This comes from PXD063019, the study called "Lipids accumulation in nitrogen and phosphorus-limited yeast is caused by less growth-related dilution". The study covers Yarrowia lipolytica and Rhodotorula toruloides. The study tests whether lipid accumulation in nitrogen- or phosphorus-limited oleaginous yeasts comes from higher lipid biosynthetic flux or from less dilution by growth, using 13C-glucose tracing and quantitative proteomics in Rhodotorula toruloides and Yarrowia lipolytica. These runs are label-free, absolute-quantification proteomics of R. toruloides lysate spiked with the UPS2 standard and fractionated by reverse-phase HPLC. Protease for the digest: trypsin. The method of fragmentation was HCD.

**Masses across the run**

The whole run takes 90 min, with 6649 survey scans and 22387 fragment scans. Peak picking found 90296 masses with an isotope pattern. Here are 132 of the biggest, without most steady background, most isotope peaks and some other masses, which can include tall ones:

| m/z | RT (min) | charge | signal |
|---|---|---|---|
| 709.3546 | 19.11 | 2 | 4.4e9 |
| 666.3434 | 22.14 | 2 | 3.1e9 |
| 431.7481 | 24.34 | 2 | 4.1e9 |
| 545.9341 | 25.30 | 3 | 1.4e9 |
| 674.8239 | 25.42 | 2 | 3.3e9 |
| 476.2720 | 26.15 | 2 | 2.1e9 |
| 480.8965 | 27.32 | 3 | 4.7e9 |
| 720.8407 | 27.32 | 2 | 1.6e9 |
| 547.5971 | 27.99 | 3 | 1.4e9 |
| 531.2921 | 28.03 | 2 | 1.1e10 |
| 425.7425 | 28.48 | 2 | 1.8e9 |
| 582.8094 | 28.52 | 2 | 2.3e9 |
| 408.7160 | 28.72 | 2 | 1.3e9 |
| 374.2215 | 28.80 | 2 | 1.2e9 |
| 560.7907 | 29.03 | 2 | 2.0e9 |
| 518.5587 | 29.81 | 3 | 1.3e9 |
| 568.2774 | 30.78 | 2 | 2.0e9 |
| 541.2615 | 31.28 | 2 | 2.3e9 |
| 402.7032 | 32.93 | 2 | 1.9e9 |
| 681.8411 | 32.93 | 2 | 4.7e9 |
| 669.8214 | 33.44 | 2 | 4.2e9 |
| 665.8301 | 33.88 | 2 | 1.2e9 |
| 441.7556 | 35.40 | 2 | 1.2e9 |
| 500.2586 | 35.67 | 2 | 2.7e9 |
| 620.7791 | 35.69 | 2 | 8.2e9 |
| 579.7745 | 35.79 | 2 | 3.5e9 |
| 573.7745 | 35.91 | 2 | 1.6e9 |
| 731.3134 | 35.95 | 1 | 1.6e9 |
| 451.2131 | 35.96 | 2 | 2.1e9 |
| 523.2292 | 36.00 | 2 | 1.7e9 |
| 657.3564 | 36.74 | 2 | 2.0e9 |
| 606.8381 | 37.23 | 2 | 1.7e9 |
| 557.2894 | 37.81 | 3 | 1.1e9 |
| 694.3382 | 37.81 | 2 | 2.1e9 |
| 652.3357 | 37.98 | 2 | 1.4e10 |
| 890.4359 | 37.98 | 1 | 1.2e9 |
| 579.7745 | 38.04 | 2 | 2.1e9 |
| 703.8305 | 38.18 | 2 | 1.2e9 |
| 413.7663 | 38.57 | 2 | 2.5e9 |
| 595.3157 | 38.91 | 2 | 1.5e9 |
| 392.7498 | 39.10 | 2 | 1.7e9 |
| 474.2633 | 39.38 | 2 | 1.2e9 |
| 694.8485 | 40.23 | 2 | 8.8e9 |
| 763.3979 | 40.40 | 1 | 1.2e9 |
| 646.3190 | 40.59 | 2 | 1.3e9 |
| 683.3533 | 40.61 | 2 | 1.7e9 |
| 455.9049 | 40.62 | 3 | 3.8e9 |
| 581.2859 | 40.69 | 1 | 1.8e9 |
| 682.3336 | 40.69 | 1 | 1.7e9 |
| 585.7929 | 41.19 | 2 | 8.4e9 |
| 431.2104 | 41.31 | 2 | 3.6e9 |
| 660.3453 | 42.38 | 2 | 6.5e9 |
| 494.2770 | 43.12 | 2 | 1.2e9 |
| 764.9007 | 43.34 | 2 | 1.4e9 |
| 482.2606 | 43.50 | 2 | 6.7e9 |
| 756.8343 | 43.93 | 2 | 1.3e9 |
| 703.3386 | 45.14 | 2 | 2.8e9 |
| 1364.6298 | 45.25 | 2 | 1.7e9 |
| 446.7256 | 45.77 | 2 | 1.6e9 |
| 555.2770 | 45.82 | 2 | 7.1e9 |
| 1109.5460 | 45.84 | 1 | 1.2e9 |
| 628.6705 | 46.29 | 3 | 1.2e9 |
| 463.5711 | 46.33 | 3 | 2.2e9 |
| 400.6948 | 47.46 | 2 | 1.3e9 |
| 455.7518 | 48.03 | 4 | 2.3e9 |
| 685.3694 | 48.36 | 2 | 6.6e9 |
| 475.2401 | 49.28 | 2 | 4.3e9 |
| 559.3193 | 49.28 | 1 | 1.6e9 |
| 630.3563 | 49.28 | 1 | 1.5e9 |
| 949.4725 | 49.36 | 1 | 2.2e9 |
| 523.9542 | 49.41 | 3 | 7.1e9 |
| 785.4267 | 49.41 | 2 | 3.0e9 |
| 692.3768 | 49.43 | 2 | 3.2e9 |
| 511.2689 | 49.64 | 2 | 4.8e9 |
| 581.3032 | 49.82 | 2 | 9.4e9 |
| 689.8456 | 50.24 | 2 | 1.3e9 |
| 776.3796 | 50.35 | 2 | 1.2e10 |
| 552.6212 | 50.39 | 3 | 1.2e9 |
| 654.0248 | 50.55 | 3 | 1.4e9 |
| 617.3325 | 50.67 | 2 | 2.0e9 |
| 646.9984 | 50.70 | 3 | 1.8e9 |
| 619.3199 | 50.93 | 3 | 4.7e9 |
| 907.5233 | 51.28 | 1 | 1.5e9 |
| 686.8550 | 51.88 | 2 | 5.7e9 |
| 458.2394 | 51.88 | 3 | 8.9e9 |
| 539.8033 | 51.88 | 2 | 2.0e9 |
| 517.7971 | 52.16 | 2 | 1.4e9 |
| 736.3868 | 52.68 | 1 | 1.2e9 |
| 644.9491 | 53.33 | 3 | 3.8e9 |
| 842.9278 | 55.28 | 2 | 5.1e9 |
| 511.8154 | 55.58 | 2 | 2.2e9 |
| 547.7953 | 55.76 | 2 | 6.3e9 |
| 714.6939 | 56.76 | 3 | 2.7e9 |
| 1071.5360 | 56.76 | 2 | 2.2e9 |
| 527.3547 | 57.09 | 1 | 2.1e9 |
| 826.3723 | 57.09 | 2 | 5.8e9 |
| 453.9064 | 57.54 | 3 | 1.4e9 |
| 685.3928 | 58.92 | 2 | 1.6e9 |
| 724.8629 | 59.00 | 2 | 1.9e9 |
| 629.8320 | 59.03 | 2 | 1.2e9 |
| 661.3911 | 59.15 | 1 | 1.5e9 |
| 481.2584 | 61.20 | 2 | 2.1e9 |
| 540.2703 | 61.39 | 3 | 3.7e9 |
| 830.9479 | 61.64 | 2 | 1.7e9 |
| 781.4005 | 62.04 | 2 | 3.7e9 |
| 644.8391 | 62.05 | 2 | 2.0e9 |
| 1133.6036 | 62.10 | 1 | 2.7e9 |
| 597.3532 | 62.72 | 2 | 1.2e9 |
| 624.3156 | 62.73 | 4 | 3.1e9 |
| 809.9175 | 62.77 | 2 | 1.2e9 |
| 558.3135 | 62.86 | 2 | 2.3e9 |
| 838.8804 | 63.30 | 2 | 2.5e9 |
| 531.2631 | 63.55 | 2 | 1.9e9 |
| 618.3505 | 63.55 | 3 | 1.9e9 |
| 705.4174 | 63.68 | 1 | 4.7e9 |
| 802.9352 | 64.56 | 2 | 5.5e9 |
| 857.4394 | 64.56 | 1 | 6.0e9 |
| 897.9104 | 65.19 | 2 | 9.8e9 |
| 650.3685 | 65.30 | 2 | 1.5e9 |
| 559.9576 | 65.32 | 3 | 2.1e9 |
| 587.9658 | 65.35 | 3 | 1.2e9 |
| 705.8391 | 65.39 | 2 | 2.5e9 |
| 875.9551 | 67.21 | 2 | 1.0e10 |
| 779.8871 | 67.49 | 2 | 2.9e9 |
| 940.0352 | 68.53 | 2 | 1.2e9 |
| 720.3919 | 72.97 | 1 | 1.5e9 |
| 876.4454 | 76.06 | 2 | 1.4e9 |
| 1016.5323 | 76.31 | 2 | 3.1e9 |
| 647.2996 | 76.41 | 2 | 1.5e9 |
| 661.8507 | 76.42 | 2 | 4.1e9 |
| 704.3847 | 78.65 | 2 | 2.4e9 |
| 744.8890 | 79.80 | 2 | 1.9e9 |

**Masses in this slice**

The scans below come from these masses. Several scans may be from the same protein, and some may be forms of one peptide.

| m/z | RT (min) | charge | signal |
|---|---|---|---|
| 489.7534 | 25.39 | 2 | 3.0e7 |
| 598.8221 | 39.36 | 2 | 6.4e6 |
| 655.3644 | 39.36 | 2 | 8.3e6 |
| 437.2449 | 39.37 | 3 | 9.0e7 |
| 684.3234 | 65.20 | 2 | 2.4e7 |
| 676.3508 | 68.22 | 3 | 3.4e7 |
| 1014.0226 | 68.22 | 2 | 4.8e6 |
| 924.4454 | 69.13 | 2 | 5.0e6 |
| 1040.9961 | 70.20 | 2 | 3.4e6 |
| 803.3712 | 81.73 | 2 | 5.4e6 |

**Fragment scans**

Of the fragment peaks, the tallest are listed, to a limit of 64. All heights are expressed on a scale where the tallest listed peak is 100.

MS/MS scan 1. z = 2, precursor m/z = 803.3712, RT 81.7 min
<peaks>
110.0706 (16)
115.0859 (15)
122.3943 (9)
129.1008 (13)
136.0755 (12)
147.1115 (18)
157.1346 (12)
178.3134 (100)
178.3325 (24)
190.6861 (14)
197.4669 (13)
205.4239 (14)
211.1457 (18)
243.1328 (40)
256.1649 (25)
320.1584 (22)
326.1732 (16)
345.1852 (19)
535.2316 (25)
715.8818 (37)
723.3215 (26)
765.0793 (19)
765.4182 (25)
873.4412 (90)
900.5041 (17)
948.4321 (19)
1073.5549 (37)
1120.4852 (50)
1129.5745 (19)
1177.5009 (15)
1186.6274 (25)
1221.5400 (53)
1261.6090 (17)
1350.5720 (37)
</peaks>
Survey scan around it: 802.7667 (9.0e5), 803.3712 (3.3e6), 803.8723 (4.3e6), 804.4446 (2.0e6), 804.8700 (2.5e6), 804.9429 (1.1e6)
Shortlist:
  AALETGDINWHTMF: 0.90
Ion assignments:
110.0706	immonium H
115.0859	a2
256.1649	b3
535.2316	y4
723.3215	y12-H2O++
948.4321	y7
1120.4852	y9
1221.5400	y10
1350.5720	y11

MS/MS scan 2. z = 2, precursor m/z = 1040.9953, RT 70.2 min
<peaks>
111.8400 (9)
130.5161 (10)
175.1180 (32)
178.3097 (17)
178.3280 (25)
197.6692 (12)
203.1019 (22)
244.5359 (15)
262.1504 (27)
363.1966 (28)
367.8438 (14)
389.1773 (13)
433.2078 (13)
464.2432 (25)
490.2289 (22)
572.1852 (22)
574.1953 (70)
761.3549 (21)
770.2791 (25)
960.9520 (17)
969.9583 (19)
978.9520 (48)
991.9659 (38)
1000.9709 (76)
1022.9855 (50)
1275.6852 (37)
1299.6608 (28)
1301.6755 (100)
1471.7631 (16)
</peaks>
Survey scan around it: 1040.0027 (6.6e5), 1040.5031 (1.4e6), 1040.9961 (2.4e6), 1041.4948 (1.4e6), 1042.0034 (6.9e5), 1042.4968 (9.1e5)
Shortlist: not identified

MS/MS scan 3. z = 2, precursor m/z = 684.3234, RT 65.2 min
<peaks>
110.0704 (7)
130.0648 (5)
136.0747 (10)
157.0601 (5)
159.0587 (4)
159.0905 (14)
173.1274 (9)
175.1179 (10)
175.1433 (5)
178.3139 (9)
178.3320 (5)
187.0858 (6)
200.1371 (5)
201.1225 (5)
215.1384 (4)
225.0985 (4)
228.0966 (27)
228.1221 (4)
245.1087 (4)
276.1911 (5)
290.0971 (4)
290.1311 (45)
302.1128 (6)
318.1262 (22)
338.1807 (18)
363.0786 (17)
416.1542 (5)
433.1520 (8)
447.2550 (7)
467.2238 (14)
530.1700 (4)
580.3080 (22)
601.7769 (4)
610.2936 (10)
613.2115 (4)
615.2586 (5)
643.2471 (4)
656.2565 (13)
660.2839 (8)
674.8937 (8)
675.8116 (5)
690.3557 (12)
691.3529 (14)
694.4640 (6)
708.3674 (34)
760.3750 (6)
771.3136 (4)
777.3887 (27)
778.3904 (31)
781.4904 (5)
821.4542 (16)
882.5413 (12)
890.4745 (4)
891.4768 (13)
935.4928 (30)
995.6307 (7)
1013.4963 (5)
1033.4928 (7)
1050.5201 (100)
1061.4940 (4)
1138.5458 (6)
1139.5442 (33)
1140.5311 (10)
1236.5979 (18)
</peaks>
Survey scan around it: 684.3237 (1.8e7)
Shortlist:
  MWDNLQIEYR: 0.99
Ion assignments:
136.0747	immonium Y
159.0905	immonium W
175.1179	y1
290.1311	a2
302.1128	internal-WD
318.1262	b2
338.1807	y2
416.1542	internal-WDN
433.1520	b3
467.2238	y3
530.1700	b4-NH3
580.3080	y4
610.2936	y9-NH3++
643.2471	b5-NH3
660.2839	b5
675.8116	p-NH3++
690.3557	y5-H2O
708.3674	y5
771.3136	b6-NH3
821.4542	y6
935.4928	y7
1033.4928	y8-NH3
1050.5201	y8
1236.5979	y9

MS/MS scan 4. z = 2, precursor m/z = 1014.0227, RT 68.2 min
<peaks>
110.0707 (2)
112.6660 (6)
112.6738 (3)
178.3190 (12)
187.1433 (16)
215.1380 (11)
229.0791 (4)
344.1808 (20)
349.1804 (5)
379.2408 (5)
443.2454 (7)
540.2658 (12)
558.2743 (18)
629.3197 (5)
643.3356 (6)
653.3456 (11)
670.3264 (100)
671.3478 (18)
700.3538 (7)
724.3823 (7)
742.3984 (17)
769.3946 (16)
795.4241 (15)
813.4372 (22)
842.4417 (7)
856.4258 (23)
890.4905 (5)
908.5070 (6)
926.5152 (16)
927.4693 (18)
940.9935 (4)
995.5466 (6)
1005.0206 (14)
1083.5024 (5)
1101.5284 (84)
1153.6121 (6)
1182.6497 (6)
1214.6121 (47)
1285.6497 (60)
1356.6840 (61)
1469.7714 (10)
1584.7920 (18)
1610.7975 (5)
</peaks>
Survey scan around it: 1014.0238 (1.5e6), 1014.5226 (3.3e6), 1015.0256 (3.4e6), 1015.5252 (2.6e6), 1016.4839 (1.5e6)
Shortlist:
  TLEVDIAALSSASVPSHSSR: 0.99
Ion assignments:
110.0707	immonium H
187.1433	a2
215.1380	b2
344.1808	b3
349.1804	y3
443.2454	b4
540.2658	b5-H2O
558.2743	b5
643.3356	y13++
653.3456	b6-H2O
670.3264	y6
671.3478	b6
724.3823	b7-H2O
742.3984	b7
769.3946	y7
795.4241	b8-H2O
813.4372	b8
842.4417	y17++
856.4258	y8
908.5070	b9-H2O
926.5152	b9
927.4693	y9
995.5466	b10-H2O
1005.0206	p-H2O++
1083.5024	y11-H2O
1101.5284	y11
1153.6121	b12-H2O
1214.6121	y12
1285.6497	y13
1356.6840	y14
1469.7714	y15
1584.7920	y16

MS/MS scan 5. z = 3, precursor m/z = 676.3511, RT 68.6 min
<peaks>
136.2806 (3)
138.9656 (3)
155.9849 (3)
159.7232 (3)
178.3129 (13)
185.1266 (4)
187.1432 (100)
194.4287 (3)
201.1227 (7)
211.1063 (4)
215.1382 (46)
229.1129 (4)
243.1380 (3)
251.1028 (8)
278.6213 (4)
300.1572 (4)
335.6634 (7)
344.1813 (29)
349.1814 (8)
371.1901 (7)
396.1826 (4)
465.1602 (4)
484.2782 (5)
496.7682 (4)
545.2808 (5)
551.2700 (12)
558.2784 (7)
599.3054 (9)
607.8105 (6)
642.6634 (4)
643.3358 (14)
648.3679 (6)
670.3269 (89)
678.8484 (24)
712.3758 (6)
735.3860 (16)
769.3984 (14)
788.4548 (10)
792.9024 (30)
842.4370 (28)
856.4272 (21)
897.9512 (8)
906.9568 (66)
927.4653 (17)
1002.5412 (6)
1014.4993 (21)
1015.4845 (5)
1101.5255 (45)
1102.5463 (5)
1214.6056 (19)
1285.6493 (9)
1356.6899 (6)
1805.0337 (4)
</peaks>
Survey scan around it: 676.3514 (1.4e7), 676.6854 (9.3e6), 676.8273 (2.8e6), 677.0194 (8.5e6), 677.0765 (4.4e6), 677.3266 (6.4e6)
The same neutral mass as scan 4, at another charge and at about the same time. Shared peaks include that scan's y8, y9, y11, y12, y13, y13++, y14 and y17++.
Shortlist:
  TLEVDIAALSSASVPSHSSR: 0.99
Ion assignments:
185.1266	internal-IA
187.1432	a2
201.1227	internal-LS
215.1382	b2
300.1572	internal-DIA
335.6634	y6++
344.1813	b3
349.1814	y3
371.1901	internal-DIAA
551.2700	y11++
558.2784	b5
599.3054	y12-NH3++
607.8105	y12++
643.3358	y13++
670.3269	y6
678.8484	y14++
735.3860	y15++
769.3984	y7
792.9024	y16++
842.4370	y17++
856.4272	y8
897.9512	y18-H2O++
906.9568	y18++
927.4653	y9
1014.4993	y10
1101.5255	y11
1214.6056	y12
1285.6493	y13
1356.6899	y14

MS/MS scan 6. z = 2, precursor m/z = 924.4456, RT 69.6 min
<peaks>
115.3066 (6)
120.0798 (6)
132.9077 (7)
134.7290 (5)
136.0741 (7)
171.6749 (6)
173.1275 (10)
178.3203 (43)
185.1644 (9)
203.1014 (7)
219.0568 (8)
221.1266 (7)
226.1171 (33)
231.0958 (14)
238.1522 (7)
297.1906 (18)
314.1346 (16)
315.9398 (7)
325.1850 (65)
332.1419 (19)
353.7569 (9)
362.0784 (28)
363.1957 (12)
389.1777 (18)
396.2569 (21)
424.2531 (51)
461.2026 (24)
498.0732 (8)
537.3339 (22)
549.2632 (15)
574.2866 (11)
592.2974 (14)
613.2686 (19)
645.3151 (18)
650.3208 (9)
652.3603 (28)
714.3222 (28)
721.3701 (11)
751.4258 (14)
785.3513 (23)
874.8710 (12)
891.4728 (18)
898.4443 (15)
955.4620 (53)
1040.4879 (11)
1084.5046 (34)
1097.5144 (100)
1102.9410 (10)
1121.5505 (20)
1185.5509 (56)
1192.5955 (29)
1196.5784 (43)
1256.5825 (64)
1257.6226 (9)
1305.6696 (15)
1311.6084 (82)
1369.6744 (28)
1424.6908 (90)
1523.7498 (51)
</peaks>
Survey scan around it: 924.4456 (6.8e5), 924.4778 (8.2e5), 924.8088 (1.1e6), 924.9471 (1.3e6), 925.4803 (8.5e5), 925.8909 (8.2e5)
Shortlist: unassigned

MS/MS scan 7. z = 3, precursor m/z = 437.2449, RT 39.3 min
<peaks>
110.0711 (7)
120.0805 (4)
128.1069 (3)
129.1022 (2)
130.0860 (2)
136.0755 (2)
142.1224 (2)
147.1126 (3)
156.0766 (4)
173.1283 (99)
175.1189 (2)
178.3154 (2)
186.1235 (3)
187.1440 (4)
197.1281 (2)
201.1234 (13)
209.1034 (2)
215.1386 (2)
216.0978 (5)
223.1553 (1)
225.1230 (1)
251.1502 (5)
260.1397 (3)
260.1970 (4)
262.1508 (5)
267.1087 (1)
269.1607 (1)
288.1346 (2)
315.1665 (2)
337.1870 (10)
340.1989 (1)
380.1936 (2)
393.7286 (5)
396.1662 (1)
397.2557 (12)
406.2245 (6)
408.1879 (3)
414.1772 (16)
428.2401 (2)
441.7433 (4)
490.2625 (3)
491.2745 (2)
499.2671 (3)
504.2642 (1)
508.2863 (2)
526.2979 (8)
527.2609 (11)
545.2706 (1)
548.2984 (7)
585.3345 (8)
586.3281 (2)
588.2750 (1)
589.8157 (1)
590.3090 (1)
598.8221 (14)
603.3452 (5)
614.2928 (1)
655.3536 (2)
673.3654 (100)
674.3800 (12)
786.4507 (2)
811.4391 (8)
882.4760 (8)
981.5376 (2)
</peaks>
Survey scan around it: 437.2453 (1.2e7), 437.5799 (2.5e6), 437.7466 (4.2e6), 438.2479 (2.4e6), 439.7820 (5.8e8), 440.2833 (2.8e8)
Shortlist:
  ITNVAHALVESR: 0.99
Ion assignments:
110.0711	immonium H
175.1189	y1
187.1440	a2
197.1281	b2-H2O
215.1386	b2
262.1508	y2
315.1665	internal-TNV
406.2245	y7++
441.7433	y8++
490.2625	y4
491.2745	y9++
548.2984	y10++
585.3345	y5-H2O
589.8157	y11-H2O++
590.3090	y11-NH3++
598.8221	y11++
603.3452	y5
674.3800	y6
811.4391	y7
882.4760	y8
981.5376	y9

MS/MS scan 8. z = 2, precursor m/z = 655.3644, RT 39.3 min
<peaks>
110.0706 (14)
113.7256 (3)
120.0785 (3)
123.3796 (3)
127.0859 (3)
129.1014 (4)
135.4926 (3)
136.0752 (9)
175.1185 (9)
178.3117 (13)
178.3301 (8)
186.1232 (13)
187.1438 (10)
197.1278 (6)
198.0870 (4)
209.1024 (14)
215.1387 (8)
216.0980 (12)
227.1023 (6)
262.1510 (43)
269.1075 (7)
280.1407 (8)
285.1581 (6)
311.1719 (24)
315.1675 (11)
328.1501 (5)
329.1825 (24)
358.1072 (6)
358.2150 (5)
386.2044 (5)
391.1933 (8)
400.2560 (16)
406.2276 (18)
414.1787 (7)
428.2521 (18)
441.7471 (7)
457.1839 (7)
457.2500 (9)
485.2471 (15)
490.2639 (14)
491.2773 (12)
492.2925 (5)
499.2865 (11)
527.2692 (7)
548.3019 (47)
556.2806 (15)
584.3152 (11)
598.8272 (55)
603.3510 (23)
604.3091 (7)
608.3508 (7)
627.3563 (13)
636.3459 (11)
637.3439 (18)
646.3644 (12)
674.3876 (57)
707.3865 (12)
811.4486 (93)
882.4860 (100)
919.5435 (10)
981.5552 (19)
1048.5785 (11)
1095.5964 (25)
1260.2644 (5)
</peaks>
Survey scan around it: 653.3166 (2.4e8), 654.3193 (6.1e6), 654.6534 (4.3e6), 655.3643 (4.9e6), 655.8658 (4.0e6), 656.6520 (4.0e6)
The same neutral mass as scan 7, at another charge and at about the same time. Recurring here: scan 7's y7, y7++, y8, y8++, y9, y9++, y10++ and y11++.
Shortlist:
  ITNVAHALVESR: 0.99
Ion assignments:
110.0706	immonium H
175.1185	y1
187.1438	a2
197.1278	b2-H2O
198.0870	internal-TN-H2O
209.1024	internal-AH
215.1387	b2
216.0980	internal-TN
262.1510	y2
280.1407	internal-AHA
285.1581	internal-NVA
311.1719	b3-H2O
315.1675	internal-TNV
329.1825	b3
386.2044	internal-TNVA
391.1933	y3
400.2560	a4
406.2276	y7++
428.2521	b4
441.7471	y8++
490.2639	y4
491.2773	y9++
499.2865	b5
548.3019	y10++
598.8272	y11++
603.3510	y5
608.3508	a6
636.3459	b6
646.3644	p-H2O++
674.3876	y6
707.3865	b7
811.4486	y7
882.4860	y8
919.5435	b9
981.5552	y9
1048.5785	b10
1095.5964	y10

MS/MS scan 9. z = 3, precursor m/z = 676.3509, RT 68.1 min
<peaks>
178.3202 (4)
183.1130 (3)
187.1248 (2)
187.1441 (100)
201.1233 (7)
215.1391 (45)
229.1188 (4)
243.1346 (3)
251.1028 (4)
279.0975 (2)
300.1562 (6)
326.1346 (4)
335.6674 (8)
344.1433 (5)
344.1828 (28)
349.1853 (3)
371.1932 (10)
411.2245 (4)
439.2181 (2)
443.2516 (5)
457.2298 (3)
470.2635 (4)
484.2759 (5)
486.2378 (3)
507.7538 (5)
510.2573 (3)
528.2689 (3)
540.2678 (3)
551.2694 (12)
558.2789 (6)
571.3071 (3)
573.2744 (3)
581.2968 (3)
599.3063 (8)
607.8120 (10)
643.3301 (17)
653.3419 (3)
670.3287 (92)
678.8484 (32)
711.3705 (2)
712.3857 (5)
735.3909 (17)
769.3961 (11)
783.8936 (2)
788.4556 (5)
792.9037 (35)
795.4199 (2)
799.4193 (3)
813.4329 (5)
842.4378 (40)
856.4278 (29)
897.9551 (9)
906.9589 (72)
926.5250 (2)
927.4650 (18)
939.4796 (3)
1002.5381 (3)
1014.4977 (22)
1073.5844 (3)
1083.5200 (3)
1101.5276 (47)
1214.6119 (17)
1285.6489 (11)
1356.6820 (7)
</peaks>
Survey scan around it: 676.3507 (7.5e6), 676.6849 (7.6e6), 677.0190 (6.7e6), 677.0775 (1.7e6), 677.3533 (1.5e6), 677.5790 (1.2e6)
Same neutral mass as scan 4, in a different charge state and at about the same time. The peaks in common include scan 4's y8, y9, y11, y12, y13, y13++, y14 and y17++.
Shortlist:
  TLEVDIAALSSASVPSHSSR: 0.99
Ion assignments:
183.1130	internal-LS-H2O
187.1441	a2
201.1233	internal-LS
215.1391	b2
229.1188	internal-EV
243.1346	internal-LE
300.1562	internal-DIA
326.1346	internal-EVD-H2O
335.6674	y6++
344.1433	internal-EVD
344.1828	b3
349.1853	y3
371.1932	internal-DIAA
443.2516	b4
457.2298	internal-LEVD
486.2378	y4
507.7538	y10++
540.2678	b5-H2O
551.2694	y11++
558.2789	b5
573.2744	y5
607.8120	y12++
643.3301	y13++
670.3287	y6
678.8484	y14++
735.3909	y15++
769.3961	y7
783.8936	y16-H2O++
792.9037	y16++
795.4199	b8-H2O
813.4329	b8
842.4378	y17++
856.4278	y8
897.9551	y18-H2O++
906.9589	y18++
926.5250	b9
927.4650	y9
1014.4977	y10
1083.5200	y11-H2O
1101.5276	y11
1214.6119	y12
1285.6489	y13
1356.6820	y14

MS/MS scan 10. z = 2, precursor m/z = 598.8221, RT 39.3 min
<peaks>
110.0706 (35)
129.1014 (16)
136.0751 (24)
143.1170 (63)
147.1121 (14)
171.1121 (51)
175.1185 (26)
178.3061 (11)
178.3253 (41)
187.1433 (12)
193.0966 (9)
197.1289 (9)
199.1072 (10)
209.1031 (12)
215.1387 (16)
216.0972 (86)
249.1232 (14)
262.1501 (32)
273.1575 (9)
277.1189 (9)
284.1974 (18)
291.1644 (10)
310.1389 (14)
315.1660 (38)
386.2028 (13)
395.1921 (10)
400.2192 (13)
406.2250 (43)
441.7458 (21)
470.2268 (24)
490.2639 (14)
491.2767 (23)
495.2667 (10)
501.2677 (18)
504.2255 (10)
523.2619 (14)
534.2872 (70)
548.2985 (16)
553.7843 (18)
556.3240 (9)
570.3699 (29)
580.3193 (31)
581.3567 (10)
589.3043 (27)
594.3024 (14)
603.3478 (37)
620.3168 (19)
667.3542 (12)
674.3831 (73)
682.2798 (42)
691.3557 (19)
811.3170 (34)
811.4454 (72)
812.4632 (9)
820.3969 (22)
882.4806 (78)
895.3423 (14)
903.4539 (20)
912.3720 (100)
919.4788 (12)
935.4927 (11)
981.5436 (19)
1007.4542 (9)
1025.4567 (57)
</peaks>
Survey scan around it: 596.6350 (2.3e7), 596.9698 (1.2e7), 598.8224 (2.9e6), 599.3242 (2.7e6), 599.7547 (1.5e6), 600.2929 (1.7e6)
Compared with scan 7, the neutral mass is about 113.08 Da lighter. The two peak together, so the shorter may have broken off the longer in the ion source. Recurring here: scan 7's y6, y7, y7++, y8, y8++, y9, y9++ and y10++.
Shortlist:
  TNVAHALVESR: 0.99
Ion assignments:
110.0706	immonium H
175.1185	y1
216.0972	b2
262.1501	y2
284.1974	internal-ALV
315.1660	b3
386.2028	b4
406.2250	y7++
441.7458	y8++
490.2639	y4
491.2767	y9++
495.2667	a5
523.2619	b5
548.2985	y10++
594.3024	b6
603.3478	y5
674.3831	y6
811.4454	y7
882.4806	y8
935.4927	b9
981.5436	y9

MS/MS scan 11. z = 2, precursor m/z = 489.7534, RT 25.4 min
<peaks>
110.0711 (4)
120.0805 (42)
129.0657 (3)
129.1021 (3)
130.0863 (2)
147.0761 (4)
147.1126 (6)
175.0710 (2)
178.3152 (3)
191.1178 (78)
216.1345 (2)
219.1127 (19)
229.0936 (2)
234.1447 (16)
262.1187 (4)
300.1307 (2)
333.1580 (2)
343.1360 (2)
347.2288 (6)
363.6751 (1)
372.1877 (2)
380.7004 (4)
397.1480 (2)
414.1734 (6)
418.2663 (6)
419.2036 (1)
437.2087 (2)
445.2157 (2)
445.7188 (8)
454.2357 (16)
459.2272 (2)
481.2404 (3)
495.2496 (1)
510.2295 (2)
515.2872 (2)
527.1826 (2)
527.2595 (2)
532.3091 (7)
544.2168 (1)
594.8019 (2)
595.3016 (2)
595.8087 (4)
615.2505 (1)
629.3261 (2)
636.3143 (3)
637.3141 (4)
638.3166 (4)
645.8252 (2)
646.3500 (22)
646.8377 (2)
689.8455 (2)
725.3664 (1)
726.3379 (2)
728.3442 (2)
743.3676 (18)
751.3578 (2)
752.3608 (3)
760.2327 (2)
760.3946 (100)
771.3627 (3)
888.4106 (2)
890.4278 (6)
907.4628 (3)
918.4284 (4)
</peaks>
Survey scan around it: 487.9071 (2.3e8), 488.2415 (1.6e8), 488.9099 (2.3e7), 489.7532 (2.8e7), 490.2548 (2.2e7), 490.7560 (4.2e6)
Shortlist:
  AFNNNALSK: 0.99
Ion assignments:
120.0805	immonium F
129.1021	y1-H2O
130.0863	y1-NH3
147.1126	y1
191.1178	a2
216.1345	y2-H2O
219.1127	b2
229.0936	internal-NN
234.1447	y2
262.1187	internal-FN
300.1307	internal-NNA
333.1580	b3
343.1360	internal-NNN
347.2288	y3
372.1877	y7-NH3++
380.7004	y7++
414.1734	internal-NNNA
418.2663	y4
445.7188	y8-NH3++
454.2357	y8++
481.2404	p-NH3++
515.2872	y5-NH3
532.3091	y5
544.2168	b5-NH3
615.2505	b6-NH3
629.3261	y6-NH3
646.3500	y6
743.3676	y7-NH3
760.3946	y7
890.4278	y8-NH3
907.4628	y8

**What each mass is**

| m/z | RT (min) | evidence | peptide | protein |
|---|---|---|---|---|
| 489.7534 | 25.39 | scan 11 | AFNNNALSK | Actin cytoskeleton organization protein (A0A0K3CHD2) |
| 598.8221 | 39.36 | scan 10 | TNVAHALVESR | Actin cytoskeleton organization protein (A0A0K3CHD2) |
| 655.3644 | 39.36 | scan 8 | ITNVAHALVESR | Actin cytoskeleton organization protein (A0A0K3CHD2) |
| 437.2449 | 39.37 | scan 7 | ITNVAHALVESR | Actin cytoskeleton organization protein (A0A0K3CHD2) |
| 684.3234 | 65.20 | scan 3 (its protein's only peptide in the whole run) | MWDNLQIEYR | RHTO0S05e05732g1_1 (A0A061B0V5) (rests on one peptide) |
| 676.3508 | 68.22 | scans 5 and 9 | TLEVDIAALSSASVPSHSSR | Pantoate--beta-alanine ligase (A0A0K3CNT1) |
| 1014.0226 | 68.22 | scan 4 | TLEVDIAALSSASVPSHSSR | Pantoate--beta-alanine ligase (A0A0K3CNT1) |
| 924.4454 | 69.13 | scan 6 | no label | - |
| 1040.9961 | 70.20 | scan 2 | no label | - |
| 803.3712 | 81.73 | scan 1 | AALETGDINWHTMF | Actin cytoskeleton organization protein (A0A0K3CHD2) |

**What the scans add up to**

- Scans 1, 7, 8, 10 and 11: 4 peptides of Actin cytoskeleton organization protein (FGENESH: predicted gene_7.191, A0A0K3CHD2). These scans cover residues 329-342, 650-658 and 923-934 of its 951 residues.